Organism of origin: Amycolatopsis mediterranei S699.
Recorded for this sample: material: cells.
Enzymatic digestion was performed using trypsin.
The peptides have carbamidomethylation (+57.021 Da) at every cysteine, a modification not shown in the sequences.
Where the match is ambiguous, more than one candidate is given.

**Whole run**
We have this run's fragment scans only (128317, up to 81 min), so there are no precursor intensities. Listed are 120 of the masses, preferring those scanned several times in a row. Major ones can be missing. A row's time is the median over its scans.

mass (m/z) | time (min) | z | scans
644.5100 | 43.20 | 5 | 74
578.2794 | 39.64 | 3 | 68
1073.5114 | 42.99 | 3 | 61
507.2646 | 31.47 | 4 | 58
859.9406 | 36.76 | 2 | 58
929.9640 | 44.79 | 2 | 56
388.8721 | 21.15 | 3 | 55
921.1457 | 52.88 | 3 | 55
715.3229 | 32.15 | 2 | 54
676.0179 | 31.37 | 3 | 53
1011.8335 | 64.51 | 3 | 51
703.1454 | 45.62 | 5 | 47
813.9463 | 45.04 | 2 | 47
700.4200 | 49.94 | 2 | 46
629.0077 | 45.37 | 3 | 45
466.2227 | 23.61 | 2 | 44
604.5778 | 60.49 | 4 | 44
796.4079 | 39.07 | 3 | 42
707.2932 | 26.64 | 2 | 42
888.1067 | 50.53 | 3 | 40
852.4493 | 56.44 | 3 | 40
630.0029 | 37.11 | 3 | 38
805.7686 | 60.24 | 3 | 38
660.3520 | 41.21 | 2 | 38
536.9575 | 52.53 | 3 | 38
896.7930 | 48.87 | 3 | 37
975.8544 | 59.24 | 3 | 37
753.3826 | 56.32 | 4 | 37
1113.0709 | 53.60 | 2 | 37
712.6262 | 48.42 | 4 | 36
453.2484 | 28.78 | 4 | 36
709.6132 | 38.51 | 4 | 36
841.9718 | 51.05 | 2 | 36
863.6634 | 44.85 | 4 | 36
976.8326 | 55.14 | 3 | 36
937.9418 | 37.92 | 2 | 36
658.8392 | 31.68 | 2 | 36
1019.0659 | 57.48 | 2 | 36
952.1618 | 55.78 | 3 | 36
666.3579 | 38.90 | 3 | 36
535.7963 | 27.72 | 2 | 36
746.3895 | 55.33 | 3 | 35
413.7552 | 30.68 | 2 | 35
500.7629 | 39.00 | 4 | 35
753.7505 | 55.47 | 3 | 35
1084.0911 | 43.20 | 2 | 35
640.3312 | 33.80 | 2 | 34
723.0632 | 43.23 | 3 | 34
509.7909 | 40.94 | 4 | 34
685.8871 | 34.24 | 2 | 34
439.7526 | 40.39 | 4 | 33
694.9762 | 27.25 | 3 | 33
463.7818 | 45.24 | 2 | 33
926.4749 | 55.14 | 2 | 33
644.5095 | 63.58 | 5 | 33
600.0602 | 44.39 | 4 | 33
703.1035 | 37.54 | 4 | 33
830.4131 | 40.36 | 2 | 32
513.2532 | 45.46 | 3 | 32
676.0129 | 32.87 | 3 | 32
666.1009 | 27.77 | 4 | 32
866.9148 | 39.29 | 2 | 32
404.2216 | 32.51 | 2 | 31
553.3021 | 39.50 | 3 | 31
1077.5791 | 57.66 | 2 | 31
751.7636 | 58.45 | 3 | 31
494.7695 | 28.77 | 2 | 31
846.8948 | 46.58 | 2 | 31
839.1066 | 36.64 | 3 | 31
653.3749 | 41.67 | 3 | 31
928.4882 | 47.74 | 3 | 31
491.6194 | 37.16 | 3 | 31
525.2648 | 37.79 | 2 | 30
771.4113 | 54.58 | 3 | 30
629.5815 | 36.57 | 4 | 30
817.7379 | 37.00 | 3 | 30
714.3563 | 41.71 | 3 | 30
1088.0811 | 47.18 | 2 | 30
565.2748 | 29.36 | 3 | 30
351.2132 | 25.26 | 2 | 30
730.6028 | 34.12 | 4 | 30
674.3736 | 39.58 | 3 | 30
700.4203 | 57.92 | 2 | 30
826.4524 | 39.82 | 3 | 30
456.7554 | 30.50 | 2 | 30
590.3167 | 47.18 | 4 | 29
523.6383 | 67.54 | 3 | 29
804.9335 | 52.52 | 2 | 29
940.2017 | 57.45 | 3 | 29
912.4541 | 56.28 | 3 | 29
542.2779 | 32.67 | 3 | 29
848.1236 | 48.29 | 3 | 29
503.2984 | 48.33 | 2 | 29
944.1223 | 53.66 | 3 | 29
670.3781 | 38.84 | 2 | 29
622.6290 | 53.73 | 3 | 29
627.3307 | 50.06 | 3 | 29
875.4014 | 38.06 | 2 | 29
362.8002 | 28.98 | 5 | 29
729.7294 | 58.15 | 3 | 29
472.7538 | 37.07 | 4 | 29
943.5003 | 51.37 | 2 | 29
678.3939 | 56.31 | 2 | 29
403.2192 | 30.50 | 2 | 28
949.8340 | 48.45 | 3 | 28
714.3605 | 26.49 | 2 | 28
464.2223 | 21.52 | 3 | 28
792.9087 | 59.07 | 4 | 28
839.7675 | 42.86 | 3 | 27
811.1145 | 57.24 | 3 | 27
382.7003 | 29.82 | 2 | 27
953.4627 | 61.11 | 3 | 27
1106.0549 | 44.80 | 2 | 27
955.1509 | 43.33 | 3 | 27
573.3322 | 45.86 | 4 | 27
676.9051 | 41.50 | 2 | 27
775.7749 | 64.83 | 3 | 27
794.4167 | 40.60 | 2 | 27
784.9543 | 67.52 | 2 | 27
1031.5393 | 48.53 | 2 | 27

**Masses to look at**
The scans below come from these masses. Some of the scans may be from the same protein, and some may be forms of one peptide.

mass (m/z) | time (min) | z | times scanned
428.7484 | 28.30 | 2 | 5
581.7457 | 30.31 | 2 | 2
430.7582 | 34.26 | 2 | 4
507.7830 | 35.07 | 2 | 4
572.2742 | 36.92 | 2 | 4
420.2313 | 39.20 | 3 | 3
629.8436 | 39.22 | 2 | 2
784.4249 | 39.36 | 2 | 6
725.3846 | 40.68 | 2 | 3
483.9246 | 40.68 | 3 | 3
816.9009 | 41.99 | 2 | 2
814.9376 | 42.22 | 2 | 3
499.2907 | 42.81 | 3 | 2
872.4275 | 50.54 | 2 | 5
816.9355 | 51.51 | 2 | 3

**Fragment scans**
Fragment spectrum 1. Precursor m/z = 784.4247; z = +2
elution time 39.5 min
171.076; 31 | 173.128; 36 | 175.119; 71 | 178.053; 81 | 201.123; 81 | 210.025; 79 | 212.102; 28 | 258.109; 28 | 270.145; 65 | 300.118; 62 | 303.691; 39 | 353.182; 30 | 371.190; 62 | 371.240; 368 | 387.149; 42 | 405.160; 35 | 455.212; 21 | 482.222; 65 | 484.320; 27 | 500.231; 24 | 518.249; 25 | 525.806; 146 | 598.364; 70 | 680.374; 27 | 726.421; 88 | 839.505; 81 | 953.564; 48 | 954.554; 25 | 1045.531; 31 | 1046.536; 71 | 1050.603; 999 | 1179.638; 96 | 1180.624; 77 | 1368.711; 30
Interpreted peaks: y1 (175.12); y3 (371.24); y4 (484.32); y5 (598.36); y6 (726.42); y7 (839.51); y8 (953.56); y9 (1050.60); y9^2 (525.81); y10 (1179.64); b2 (201.12); b5 (518.25); b3-18 (270.15); b4-18 (371.19); b5-18 (500.23); a2 (173.13); internal PN (212.10); internal SSTE (405.16); internal PNLQNI (680.37)
Proposed sequence: LSSTEPNLQNIPVR
Certainty: confident, 99%
Source protein: DNA polymerase I (polA, A0A9R0P256)

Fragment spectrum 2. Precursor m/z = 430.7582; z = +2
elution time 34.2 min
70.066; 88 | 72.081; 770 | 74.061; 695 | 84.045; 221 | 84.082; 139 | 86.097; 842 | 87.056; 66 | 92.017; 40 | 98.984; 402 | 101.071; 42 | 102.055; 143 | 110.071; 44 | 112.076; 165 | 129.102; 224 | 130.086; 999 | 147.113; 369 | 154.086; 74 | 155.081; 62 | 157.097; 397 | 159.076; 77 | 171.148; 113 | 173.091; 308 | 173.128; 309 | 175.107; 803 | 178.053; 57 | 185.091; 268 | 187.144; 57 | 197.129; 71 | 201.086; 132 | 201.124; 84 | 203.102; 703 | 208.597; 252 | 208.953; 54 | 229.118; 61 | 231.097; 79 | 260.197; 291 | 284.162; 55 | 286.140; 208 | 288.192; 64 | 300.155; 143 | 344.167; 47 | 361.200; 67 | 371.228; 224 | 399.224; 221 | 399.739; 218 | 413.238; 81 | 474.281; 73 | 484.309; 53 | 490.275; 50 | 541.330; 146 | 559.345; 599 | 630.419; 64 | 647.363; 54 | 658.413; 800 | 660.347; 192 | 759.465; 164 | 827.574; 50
Interpreted peaks: y1 (147.11); y2 (260.20); y5 (559.35); y6 (658.41); y7 (759.47); b2 (203.10); y1-18 (129.10); y1-17 (130.09); y5-18 (541.33); y7-18^2 (371.23); b2-18 (185.09); b3-18 (284.16); a1 (74.06); a2 (175.11); internal TV-28 (173.13); internal TV (201.12); internal VE (229.12); internal VEG (286.14); internal EGL (300.16); internal VEGL (399.22); internal EGLI (413.24); immonium V (72.08); immonium E-18 (84.05); immonium K-17 (84.08); immonium L/I (86.10); immonium E (102.06)
Proposed sequence: TTVEGLIK
Certainty: confident, 99%
Source protein: DNA polymerase I (polA, A0A9R0P256)

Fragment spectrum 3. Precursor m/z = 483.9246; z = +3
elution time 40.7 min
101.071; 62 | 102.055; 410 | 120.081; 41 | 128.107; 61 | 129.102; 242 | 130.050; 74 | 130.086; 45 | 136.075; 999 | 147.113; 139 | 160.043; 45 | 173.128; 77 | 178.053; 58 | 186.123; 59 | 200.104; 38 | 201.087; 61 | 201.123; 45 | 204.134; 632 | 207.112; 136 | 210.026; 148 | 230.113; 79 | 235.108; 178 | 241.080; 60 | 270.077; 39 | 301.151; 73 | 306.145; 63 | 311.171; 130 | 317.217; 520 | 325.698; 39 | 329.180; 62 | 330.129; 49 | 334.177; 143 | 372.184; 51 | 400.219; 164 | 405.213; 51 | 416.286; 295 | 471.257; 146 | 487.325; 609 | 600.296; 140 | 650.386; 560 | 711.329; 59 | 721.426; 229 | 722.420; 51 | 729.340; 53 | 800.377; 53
Interpreted peaks: y1 (147.11); y2 (204.13); y3 (317.22); y4 (416.29); y5 (487.33); y6 (650.39); y6^2 (325.70); y7 (721.43); b2 (201.12); b3 (329.18); b4 (400.22); b5 (471.26); b6 (600.30); b7 (729.34); b8 (800.38); y1-18 (129.10); y1-17 (130.09); y2-18 (186.12); b3-18 (311.17); b7-18 (711.33); a2 (173.13); internal QA (200.10); internal AE (201.09); internal AY-28 (207.11); internal TQ (230.11); internal AY (235.11); internal TQA (301.15); internal AYA (306.15); internal AEE (330.13); internal YAV (334.18); internal TQAA (372.18); internal AYAV (405.21); immonium Q (101.07); immonium E (102.06); immonium Y (136.08)
Proposed sequence: VTQAAEEAYAVIGK
Certainty: confident, 99%
Source protein: DNA polymerase I (polA, A0A9R0P256)

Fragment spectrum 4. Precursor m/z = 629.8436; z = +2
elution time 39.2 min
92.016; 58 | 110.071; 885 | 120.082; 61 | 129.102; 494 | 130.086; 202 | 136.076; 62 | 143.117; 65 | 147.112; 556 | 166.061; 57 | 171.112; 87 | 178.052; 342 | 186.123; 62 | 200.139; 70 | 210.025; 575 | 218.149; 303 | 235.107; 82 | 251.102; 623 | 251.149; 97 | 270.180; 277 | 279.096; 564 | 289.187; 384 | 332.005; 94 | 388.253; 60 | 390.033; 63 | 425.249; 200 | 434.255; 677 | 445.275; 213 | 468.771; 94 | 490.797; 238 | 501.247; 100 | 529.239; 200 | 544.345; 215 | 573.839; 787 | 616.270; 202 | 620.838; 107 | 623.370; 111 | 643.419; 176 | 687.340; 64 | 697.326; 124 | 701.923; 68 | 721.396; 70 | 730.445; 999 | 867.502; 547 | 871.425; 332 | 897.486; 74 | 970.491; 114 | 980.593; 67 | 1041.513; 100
Interpreted peaks: y1 (147.11); y2 (218.15); y3 (289.19); y4 (388.25); y5 (445.28); y6 (544.35); y7 (643.42); y8 (730.45); y9 (867.50); y9^2 (434.26); y10 (980.59); y10^2 (490.80); b2 (279.10); b4 (529.24); b5 (616.27); b8 (871.43); b9 (970.49); y1-18 (129.10); y1-17 (130.09); y2-18 (200.14); y9-18^2 (425.25); b6-18 (697.33); a2 (251.10); a4 (501.25); p-18^2 (620.84); internal VA-28 (143.12); internal VA (171.11); internal LH (251.15); immonium H (110.07); immonium Y (136.08)
Proposed sequence: DYLHSVVGVAAK
Certainty: confident, 99%
Source protein: DNA polymerase I (polA, A0A9R0P256)

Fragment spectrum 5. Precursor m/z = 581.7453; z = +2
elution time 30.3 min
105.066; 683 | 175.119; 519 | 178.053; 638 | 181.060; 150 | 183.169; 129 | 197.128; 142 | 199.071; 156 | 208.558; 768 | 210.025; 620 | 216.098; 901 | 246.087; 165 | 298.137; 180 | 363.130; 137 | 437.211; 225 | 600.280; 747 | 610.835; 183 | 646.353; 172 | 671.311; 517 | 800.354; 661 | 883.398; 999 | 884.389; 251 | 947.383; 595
Interpreted peaks: y1 (175.12); y3 (437.21); y4 (600.28); y5 (671.31); y6 (800.35); y7 (947.38); b2 (216.10); b3 (363.13); b2-17 (199.07)
Proposed sequence: SQM(+15.99)EAYFDR
Certainty: confident, 99%
Source protein: DNA polymerase I (polA, A0A9R0P256)

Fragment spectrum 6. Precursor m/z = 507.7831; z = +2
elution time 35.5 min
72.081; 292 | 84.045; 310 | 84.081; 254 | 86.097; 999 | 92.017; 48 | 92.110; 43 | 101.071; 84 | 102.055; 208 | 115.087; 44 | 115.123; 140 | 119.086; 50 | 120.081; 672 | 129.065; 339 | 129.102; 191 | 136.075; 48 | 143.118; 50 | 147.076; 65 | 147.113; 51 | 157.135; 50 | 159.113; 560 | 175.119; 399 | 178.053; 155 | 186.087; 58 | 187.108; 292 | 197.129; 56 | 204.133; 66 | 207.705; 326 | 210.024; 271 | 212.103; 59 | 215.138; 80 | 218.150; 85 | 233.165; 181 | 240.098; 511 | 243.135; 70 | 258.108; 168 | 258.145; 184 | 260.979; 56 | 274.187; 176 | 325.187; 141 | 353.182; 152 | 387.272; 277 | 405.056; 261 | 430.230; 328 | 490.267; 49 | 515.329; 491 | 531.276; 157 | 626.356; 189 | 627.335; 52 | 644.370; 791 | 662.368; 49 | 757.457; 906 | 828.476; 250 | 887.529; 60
Interpreted peaks: y1 (175.12); y2 (274.19); y3 (387.27); y4 (515.33); y5 (644.37); y6 (757.46); b2 (258.11); y5-18 (626.36); b2-18 (240.10); b3-18 (353.18); a1 (102.06); internal LE-28 (215.14); internal LE (243.14); immonium V (72.08); immonium E-18 (84.05); immonium L/I (86.10); immonium Q (101.07)
Proposed sequence: EQLEQLVR
Certainty: confident, 99%
Source protein: DNA polymerase I (polA, A0A9R0P256)
Probable second peptide in the scan: SVALLTPDAK (2+), giving y1 (147.11); b2 (187.11); y2 (218.15); b3 (258.15); y4 (430.23); y5 (531.28); y8 (828.48)

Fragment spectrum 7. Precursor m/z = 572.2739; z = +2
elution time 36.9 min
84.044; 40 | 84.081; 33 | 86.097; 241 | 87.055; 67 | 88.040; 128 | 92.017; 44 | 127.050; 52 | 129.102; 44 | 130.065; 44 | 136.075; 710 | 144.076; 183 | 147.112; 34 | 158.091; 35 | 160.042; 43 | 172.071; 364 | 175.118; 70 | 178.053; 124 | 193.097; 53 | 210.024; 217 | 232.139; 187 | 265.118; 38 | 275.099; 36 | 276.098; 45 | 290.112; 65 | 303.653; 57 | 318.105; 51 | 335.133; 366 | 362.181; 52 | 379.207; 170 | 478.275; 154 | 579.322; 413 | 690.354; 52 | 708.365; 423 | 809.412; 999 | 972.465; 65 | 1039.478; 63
Interpreted peaks: y1 (175.12); y2 (232.14); y3 (379.21); y4 (478.28); y5 (579.32); y6 (708.37); y7 (809.41); y8 (972.47); b2 (172.07); b3 (335.13); y1-17 (158.09); y3-17 (362.18); y6-18 (690.35); b3-17 (318.11); a1 (87.06); a2 (144.08); internal YT (265.12); immonium E-18 (84.04); immonium Y (136.08)
Proposed sequence: NGYTETVFGR
Certainty: confident, 99%
Source protein: DNA polymerase I (polA, A0A9R0P256)

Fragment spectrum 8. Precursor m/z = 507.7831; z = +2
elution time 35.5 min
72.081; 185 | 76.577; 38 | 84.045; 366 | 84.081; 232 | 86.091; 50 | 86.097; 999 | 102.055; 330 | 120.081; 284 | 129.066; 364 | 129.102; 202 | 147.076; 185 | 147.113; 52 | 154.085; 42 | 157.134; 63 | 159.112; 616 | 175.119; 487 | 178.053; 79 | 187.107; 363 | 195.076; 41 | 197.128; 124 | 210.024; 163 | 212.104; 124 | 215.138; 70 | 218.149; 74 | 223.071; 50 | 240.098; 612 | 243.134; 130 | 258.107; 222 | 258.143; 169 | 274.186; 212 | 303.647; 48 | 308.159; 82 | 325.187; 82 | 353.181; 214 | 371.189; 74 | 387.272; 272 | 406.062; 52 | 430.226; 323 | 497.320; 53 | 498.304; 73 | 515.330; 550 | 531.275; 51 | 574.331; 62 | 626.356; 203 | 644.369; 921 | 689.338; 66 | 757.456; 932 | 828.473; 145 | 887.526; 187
The same precursor as scan 6 and at about the same time. Recurring here: scan 6's b2, y1, y2, y3, y4, y5 and y6.
Interpreted peaks: y1 (175.12); y2 (274.19); y3 (387.27); y4 (515.33); y5 (644.37); y6 (757.46); b2 (258.11); b3 (371.19); y4-18 (497.32); y4-17 (498.30); y5-18 (626.36); b2-18 (240.10); b3-18 (353.18); a1 (102.06); internal LE-28 (215.14); internal LE (243.13); immonium V (72.08); immonium E-18 (84.05); immonium L/I (86.10)
Proposed sequence: EQLEQLVR
Certainty: confident, 99%
Source protein: DNA polymerase I (polA, A0A9R0P256)

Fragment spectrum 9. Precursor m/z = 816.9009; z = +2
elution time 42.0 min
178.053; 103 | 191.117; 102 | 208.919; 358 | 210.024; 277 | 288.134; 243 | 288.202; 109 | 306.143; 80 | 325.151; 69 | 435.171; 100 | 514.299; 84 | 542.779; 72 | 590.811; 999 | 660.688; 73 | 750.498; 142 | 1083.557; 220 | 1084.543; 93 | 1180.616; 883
Interpreted peaks: y2 (288.20); y4 (514.30); y9 (1083.56); y10 (1180.62); y10^2 (590.81); b3 (306.14); b3-18 (288.13); b4-18 (435.17); a2 (191.12)
Proposed sequence: AFSM(+15.99)PPEEITPELR
Certainty: fairly confident, 90%
Source protein: DNA polymerase I (polA, A0A9R0P256)

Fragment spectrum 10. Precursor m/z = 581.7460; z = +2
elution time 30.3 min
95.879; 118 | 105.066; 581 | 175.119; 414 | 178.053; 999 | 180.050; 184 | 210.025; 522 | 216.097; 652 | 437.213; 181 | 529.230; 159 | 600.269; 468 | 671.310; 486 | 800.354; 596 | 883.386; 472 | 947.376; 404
Same precursor as scan 5 and at about the same time. Recurring here: that scan's b2, y1, y3, y4, y5, y6 and y7.
Interpreted peaks: y1 (175.12); y3 (437.21); y4 (600.27); y5 (671.31); y6 (800.35); y7 (947.38); b2 (216.10); y7-64 (883.39); y8-18^2 (529.23)
Proposed sequence: SQM(+15.99)EAYFDR
Certainty: confident, 99%
Source protein: DNA polymerase I (polA, A0A9R0P256)

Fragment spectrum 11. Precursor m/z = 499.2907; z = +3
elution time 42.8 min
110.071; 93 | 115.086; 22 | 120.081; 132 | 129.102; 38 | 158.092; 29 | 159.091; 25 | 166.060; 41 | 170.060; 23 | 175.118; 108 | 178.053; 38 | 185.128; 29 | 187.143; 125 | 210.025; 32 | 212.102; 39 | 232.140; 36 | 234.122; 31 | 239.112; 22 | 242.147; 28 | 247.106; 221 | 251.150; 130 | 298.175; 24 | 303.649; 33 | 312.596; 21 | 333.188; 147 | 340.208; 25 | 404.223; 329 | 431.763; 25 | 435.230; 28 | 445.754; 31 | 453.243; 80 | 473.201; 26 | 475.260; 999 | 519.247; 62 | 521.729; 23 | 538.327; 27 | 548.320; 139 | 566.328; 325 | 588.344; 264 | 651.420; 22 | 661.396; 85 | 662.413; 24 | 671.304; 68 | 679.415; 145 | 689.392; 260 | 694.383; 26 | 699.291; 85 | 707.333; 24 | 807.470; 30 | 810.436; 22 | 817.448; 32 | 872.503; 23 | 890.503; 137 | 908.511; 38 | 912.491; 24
Interpreted peaks: y1 (175.12); y2 (232.14); y3 (333.19); y4 (404.22); y5 (475.26); y6 (588.34); y7 (689.39); y8 (817.45); b2 (251.15); b4 (453.24); b5 (566.33); b6 (679.42); b6^2 (340.21); b7 (807.47); b8 (908.51); y1-17 (158.09); b4-18 (435.23); b5-18 (548.32); b6-18 (661.40); b8-18 (890.50); b8-18^2 (445.75); a6 (651.42); internal IA (185.13); internal HT (239.11); internal LQ (242.15); immonium H (110.07)
Proposed sequence: IHTTLLQTIAATGR
Certainty: confident, 99%
Source protein: DNA polymerase I (polA, A0A9R0P256)

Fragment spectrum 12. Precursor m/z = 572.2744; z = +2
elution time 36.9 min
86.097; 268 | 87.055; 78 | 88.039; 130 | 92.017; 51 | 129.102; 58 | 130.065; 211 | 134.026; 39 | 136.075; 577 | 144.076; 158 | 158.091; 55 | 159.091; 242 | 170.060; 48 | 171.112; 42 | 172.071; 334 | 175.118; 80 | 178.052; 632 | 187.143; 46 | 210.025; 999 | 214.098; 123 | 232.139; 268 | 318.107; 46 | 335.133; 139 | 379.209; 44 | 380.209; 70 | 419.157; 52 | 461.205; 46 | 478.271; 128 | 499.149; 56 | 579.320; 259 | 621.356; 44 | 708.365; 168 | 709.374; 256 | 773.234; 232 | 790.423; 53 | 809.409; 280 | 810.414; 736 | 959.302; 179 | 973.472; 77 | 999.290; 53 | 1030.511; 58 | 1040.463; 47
The same precursor as scan 7 and at about the same time. Shared peaks include scan 7's b3, y1, y2, y3, y4, y5, y6 and y7.
Interpreted peaks: y1 (175.12); y2 (232.14); y3 (379.21); y4 (478.27); y5 (579.32); y6 (708.37); y7 (809.41); b2 (172.07); b3 (335.13); y1-17 (158.09); b3-17 (318.11); b4-17 (419.16); a1 (87.06); a2 (144.08); immonium Y (136.08)
Proposed sequence: NGYTETVFGR
Certainty: confident, 99%
Source protein: DNA polymerase I (polA, A0A9R0P256)

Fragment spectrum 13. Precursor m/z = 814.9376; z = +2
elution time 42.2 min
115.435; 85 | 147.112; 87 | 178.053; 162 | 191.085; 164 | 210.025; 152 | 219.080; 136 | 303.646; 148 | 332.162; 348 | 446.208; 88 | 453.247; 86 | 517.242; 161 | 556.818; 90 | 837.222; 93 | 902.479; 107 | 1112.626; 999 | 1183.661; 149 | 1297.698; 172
Interpreted peaks: y1 (147.11); y9 (902.48); y11 (1112.63); y11^2 (556.82); y12 (1183.66); y13 (1297.70); b2 (219.08); b3 (332.16); b4 (446.21); b5 (517.24); b5-64 (453.25); a2 (191.09)
Proposed sequence: M(+15.99)ALNAPIQGSAADIIK
Certainty: fairly confident, 90%
Source protein: DNA polymerase I (polA, A0A9R0P256)

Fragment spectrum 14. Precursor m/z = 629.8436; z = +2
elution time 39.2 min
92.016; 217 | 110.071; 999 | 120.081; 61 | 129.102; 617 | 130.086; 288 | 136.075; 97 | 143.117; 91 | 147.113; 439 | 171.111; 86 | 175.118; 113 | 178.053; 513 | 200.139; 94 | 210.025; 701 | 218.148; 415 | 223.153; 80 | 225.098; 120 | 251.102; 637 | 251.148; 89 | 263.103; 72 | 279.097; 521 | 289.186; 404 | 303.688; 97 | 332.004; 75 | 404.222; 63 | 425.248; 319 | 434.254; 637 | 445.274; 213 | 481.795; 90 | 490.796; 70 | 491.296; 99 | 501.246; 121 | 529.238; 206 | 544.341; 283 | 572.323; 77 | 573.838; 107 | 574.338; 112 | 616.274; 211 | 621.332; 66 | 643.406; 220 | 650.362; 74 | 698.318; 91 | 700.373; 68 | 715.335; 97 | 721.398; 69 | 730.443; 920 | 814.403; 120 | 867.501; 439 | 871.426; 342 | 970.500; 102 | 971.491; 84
The same precursor as scan 4 and at about the same time. Recurring here: that scan's y3, y5, y6, y7, y8, y9, y9^2 and y10^2.
Interpreted peaks: y1 (147.11); y2 (218.15); y3 (289.19); y5 (445.27); y6 (544.34); y7 (643.41); y8 (730.44); y9 (867.50); y9^2 (434.25); y10^2 (490.80); y11^2 (572.32); b2 (279.10); b4 (529.24); b5 (616.27); b6 (715.34); b7 (814.40); b8 (871.43); b9 (970.50); y1-18 (129.10); y1-17 (130.09); y2-18 (200.14); y9-18^2 (425.25); y10-18^2 (481.80); a2 (251.10); a4 (501.25); p-17^2 (621.33); internal VA-28 (143.12); internal VA (171.11); internal LH-28 (223.15); internal HS (225.10); internal LH (251.15); immonium H (110.07); immonium Y (136.08)
Proposed sequence: DYLHSVVGVAAK
Certainty: confident, 99%
Source protein: DNA polymerase I (polA, A0A9R0P256)

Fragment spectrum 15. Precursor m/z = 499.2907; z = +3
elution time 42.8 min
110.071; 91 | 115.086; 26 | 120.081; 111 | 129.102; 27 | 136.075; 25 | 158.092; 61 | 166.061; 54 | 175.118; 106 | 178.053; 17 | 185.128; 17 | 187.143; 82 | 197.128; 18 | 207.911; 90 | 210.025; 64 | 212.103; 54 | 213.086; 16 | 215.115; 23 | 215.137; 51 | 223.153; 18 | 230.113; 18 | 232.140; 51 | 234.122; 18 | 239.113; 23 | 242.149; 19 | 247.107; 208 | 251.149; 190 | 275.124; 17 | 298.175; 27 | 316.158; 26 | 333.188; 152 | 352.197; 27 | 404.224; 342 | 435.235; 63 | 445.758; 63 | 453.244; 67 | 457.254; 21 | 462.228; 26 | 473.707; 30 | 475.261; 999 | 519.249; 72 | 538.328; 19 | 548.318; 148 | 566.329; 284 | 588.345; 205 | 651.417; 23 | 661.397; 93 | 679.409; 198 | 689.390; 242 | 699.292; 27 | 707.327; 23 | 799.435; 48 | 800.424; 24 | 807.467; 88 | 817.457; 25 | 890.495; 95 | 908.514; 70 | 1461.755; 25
The same precursor as scan 11 and at about the same time. Recurring here: scan 11's y1, y2, y3, y4, y5, y6, y7 and y8.
Interpreted peaks: y1 (175.12); y2 (232.14); y3 (333.19); y4 (404.22); y5 (475.26); y6 (588.35); y7 (689.39); y8 (817.46); b2 (251.15); b3 (352.20); b4 (453.24); b5 (566.33); b6 (679.41); b7 (807.47); b8 (908.51); y1-17 (158.09); y2-17 (215.12); y3-17 (316.16); y5-18 (457.25); y8-18 (799.44); y8-17 (800.42); b4-18 (435.24); b5-18 (548.32); b6-18 (661.40); b8-18 (890.50); b8-18^2 (445.76); a2 (223.15); a6 (651.42); internal IA (185.13); internal TL-28 (187.14); internal TL-18 (197.13); internal QT-18 (212.10); internal TL (215.14); internal QT (230.11); internal HT (239.11); internal LQ (242.15); immonium H (110.07)
Proposed sequence: IHTTLLQTIAATGR
Certainty: confident, 99%
Source protein: DNA polymerase I (polA, A0A9R0P256)

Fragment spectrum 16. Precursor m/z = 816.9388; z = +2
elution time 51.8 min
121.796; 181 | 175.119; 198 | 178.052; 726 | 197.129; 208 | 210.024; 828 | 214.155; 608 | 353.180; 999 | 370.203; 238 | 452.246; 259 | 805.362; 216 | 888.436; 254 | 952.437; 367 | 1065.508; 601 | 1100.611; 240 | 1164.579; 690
Interpreted peaks: y7 (805.36); y8 (952.44); y9 (1065.51); y10 (1164.58); b3 (370.20); y8-64 (888.44); b3-17 (353.18); b4-17 (452.25); a2 (214.16)
Proposed sequence: QLQVVLFDELGM(+15.99)PK
Certainty: fairly confident, 90%
Source protein: DNA polymerase I (polA, A0A9R0P256)

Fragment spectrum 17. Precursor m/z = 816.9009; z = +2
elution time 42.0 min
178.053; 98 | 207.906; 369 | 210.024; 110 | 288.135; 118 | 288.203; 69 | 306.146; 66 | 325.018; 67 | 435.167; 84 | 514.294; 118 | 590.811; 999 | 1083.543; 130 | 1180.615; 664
The same precursor as scan 9 and at about the same time. Recurring here: scan 9's b3, y2, y4, y10 and y10^2.
Interpreted peaks: y2 (288.20); y4 (514.29); y10 (1180.62); y10^2 (590.81); b3 (306.15); b3-18 (288.14); b4-18 (435.17)
Proposed sequence: AFSM(+15.99)PPEEITPELR
Certainty: fairly confident, 90%
Source protein: DNA polymerase I (polA, A0A9R0P256)

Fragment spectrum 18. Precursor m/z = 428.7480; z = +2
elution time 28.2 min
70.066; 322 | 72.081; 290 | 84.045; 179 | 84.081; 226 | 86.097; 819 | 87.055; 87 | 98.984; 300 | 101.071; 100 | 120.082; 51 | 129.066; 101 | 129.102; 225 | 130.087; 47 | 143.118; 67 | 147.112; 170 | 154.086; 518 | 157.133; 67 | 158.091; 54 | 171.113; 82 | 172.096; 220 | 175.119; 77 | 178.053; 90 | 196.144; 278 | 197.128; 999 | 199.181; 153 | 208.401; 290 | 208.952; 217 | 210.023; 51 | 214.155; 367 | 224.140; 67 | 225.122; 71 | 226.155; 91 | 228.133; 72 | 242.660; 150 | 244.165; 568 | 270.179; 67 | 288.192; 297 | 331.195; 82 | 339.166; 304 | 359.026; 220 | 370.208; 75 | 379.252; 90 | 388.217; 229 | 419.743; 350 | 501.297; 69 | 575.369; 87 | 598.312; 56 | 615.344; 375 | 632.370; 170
Interpreted peaks: y1 (147.11); y2 (244.17); y3 (331.20); y4 (388.22); y5 (501.30); y6 (615.34); y1-18 (129.10); y1-17 (130.09); y2-18 (226.16); y4-18 (370.21); y6-17 (598.31); b2-18 (224.14); b2-17 (225.12); b3-17 (339.17); a1 (101.07); a2 (214.16); p-18^2 (419.74); internal LG-28 (143.12); internal LG (171.11); internal IN (228.13); immonium P (70.07); immonium Q-17 (84.05); immonium K-17 (84.08); immonium L/I (86.10); immonium N (87.06)
Proposed sequence: QINLGSPK
Certainty: confident, 99%
Source protein: DNA polymerase I (polA, A0A9R0P256)

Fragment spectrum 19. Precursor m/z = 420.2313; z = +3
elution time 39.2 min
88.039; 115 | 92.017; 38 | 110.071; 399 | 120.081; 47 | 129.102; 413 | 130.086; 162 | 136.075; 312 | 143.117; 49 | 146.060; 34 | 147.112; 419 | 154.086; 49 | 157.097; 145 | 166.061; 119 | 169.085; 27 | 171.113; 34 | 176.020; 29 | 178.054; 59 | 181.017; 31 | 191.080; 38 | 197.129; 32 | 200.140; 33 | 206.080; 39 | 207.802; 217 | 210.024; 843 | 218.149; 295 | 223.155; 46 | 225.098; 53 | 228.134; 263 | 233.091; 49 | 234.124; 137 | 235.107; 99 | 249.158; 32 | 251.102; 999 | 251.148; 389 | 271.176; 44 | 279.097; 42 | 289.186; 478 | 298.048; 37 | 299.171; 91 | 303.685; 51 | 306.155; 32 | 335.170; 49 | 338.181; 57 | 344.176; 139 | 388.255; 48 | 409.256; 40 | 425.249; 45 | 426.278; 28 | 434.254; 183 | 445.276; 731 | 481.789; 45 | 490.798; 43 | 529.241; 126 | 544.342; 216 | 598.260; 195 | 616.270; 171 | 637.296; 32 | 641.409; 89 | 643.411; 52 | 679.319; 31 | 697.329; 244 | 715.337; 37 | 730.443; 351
Same neutral mass as scan 4, at another charge and at about the same time. Recurring here: that scan's y3, y4, y5, y6, y7, y8, y9^2 and y10^2.
Interpreted peaks: y1 (147.11); y2 (218.15); y3 (289.19); y4 (388.26); y5 (445.28); y6 (544.34); y7 (643.41); y8 (730.44); y9^2 (434.25); y10^2 (490.80); b2 (279.10); b4 (529.24); b5 (616.27); b6 (715.34); y1-18 (129.10); y1-17 (130.09); y2-18 (200.14); y3-18 (271.18); y9-18^2 (425.25); y10-18^2 (481.79); b5-18 (598.26); b6-18 (697.33); a1 (88.04); a2 (251.10); internal VA-28 (143.12); internal VG (157.10); internal VA (171.11); internal LH-28 (223.16); internal HS (225.10); internal GVA (228.13); internal LH (251.15); internal GVAA (299.17); internal LHS (338.18); immonium H (110.07); immonium Y (136.08)
Proposed sequence: DYLHSVVGVAAK
Certainty: confident, 99%
Source protein: DNA polymerase I (polA, A0A9R0P256)

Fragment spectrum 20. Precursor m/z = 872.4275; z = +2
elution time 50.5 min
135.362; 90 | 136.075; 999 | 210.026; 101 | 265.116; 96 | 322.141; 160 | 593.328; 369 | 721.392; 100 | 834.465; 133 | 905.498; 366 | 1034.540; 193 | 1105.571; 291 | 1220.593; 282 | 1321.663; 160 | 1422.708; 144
Interpreted peaks: y5 (593.33); y6 (721.39); y7 (834.47); y8 (905.50); y9 (1034.54); y10 (1105.57); y11 (1220.59); y12 (1321.66); y13 (1422.71); b3 (322.14); internal YT (265.12); immonium Y (136.08)
Proposed sequence: TGYTTDAEALQGLFEK
Certainty: confident, 99%
Source protein: DNA polymerase I (polA, A0A9R0P256)

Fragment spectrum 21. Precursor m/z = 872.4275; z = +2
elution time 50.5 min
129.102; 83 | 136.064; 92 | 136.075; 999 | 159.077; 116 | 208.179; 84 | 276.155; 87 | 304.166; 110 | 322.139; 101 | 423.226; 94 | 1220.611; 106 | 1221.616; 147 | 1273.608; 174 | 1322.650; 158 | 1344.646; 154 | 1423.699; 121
Interpreted peaks: y2 (276.16); y3 (423.23); y11 (1220.61); b2 (159.08); b3 (322.14); y1-18 (129.10); immonium Y (136.08); y11 iso1 (1221.62)
Proposed sequence: TGYTTDAEALQGLFEK
Certainty: fairly confident, 90%
Source protein: DNA polymerase I (polA, A0A9R0P256)

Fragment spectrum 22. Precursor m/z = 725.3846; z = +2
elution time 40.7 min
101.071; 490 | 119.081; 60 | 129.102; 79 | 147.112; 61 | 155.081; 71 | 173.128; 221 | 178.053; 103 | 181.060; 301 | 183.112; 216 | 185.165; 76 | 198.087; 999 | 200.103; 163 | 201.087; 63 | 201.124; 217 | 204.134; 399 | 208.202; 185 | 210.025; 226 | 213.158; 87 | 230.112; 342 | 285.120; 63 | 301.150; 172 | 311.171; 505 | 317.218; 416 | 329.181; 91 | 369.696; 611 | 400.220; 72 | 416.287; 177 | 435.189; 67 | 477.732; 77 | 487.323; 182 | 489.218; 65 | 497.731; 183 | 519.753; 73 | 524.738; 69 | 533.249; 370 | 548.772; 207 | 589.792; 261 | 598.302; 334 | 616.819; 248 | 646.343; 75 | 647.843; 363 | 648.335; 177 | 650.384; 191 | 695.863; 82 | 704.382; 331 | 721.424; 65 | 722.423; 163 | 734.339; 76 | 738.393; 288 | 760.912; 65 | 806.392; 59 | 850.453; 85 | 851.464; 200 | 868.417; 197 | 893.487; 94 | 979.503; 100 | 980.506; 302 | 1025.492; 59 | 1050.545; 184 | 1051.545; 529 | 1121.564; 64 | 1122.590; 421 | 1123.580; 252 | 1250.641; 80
The same neutral mass as scan 3, in a different charge state and at about the same time. The peaks in common include that scan's b4, y1, y2, y3, y4, y5, y6 and y7.
Interpreted peaks: y1 (147.11); y2 (204.13); y3 (317.22); y4 (416.29); y5 (487.32); y6 (650.38); y7 (721.42); y8 (850.45); y9 (979.50); y10 (1050.55); y11 (1121.56); b2 (201.12); b3 (329.18); b4 (400.22); y1-18 (129.10); y12-17^2 (616.82); b2-18 (183.11); b3-18 (311.17); a2 (173.13); internal TQA (301.15); internal EAYA (435.19); immonium Q (101.07)
Proposed sequence: VTQAAEEAYAVIGK
Certainty: confident, 99%
Source protein: DNA polymerase I (polA, A0A9R0P256)

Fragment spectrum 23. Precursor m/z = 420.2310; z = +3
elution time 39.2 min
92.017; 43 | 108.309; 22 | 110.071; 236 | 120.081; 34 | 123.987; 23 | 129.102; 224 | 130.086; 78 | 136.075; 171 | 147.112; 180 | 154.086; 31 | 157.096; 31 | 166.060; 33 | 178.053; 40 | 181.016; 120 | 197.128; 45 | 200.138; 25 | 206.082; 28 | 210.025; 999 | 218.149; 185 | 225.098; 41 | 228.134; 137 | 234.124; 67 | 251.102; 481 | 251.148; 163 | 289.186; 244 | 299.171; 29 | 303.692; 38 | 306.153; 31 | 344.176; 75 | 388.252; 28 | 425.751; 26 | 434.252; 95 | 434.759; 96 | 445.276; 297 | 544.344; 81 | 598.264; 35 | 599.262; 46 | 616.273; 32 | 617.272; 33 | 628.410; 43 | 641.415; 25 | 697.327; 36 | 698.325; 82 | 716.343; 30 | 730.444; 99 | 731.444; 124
The same precursor as scan 19 and at about the same time. Recurring here: scan 19's y1, y2, y3, y4, y5, y6, y8 and y9^2.
Interpreted peaks: y1 (147.11); y2 (218.15); y3 (289.19); y4 (388.25); y5 (445.28); y6 (544.34); y8 (730.44); y9^2 (434.25); b5 (616.27); y1-18 (129.10); y1-17 (130.09); y2-18 (200.14); b5-18 (598.26); b6-18 (697.33); a2 (251.10); internal VG (157.10); internal HS (225.10); internal GVA (228.13); internal LH (251.15); internal GVAA (299.17); immonium H (110.07); immonium Y (136.08)
Proposed sequence: DYLHSVVGVAAK
Certainty: confident, 99%
Source protein: DNA polymerase I (polA, A0A9R0P256)

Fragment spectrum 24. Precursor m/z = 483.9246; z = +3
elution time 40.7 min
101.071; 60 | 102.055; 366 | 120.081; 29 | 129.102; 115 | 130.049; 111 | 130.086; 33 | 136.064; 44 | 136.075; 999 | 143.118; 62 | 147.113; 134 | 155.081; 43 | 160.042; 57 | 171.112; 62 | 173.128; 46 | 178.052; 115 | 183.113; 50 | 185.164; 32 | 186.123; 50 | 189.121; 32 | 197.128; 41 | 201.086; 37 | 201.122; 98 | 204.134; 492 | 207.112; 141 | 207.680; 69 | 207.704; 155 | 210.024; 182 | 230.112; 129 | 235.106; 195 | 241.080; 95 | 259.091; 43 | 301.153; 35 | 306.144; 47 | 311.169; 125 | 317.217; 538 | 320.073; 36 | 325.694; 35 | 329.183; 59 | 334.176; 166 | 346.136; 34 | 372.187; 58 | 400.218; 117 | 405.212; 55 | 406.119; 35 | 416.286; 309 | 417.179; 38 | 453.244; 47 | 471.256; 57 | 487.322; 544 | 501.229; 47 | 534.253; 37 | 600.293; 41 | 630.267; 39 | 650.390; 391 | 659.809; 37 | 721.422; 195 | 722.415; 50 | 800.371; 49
The same precursor as scan 3 and at about the same time. Shared peaks include scan 3's y1, y2, y3, y4, y5, y6, y6^2 and y7.
Interpreted peaks: y1 (147.11); y2 (204.13); y3 (317.22); y4 (416.29); y5 (487.32); y6 (650.39); y6^2 (325.69); y7 (721.42); b2 (201.12); b3 (329.18); b4 (400.22); b5 (471.26); b6 (600.29); b8 (800.37); y1-18 (129.10); y1-17 (130.09); y2-18 (186.12); b2-18 (183.11); b3-18 (311.17); b5-18 (453.24); a2 (173.13); internal AV-28 (143.12); internal AV (171.11); internal AE (201.09); internal AY-28 (207.11); internal TQ (230.11); internal AY (235.11); internal EE-18 (241.08); internal EE (259.09); internal AYA (306.14); internal YAV (334.18); internal TQAA (372.19); internal AYAV (405.21); immonium Q (101.07); immonium E (102.06); immonium Y (136.08)
Proposed sequence: VTQAAEEAYAVIGK
Certainty: confident, 99%
Source protein: DNA polymerase I (polA, A0A9R0P256)

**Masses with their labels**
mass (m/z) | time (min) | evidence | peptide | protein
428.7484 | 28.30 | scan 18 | QINLGSPK | polA
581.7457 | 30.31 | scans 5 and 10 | SQM(+15.99)EAYFDR | polA
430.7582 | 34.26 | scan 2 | TTVEGLIK | polA
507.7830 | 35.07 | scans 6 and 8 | EQLEQLVR | polA
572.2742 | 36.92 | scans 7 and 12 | NGYTETVFGR | polA
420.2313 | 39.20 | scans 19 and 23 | DYLHSVVGVAAK | polA
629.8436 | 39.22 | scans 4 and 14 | DYLHSVVGVAAK | polA
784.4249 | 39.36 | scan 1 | LSSTEPNLQNIPVR | polA
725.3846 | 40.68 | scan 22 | VTQAAEEAYAVIGK | polA
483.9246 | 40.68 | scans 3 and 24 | VTQAAEEAYAVIGK | polA
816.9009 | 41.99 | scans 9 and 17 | AFSM(+15.99)PPEEITPELR | polA
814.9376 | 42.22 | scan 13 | M(+15.99)ALNAPIQGSAADIIK | polA
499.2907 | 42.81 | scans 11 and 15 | IHTTLLQTIAATGR | polA
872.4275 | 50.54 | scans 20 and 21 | TGYTTDAEALQGLFEK | polA
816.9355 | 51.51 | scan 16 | QLQVVLFDELGM(+15.99)PK | polA

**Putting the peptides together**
- Scans 1, 2, 3, 4, 5, 6, 7, 8, 9, 10, 11, 12, 13, 14, 15, 16, 17, 18, 19, 20, 21, 22, 23 and 24: 13 peptides of DNA polymerase I (polA, A0A9R0P256). These scans cover residues 547-582, 588-603, 623-630, 638-665, 725-738, 770-778, 784-805, 826-841 and 878-885 of its 913 residues.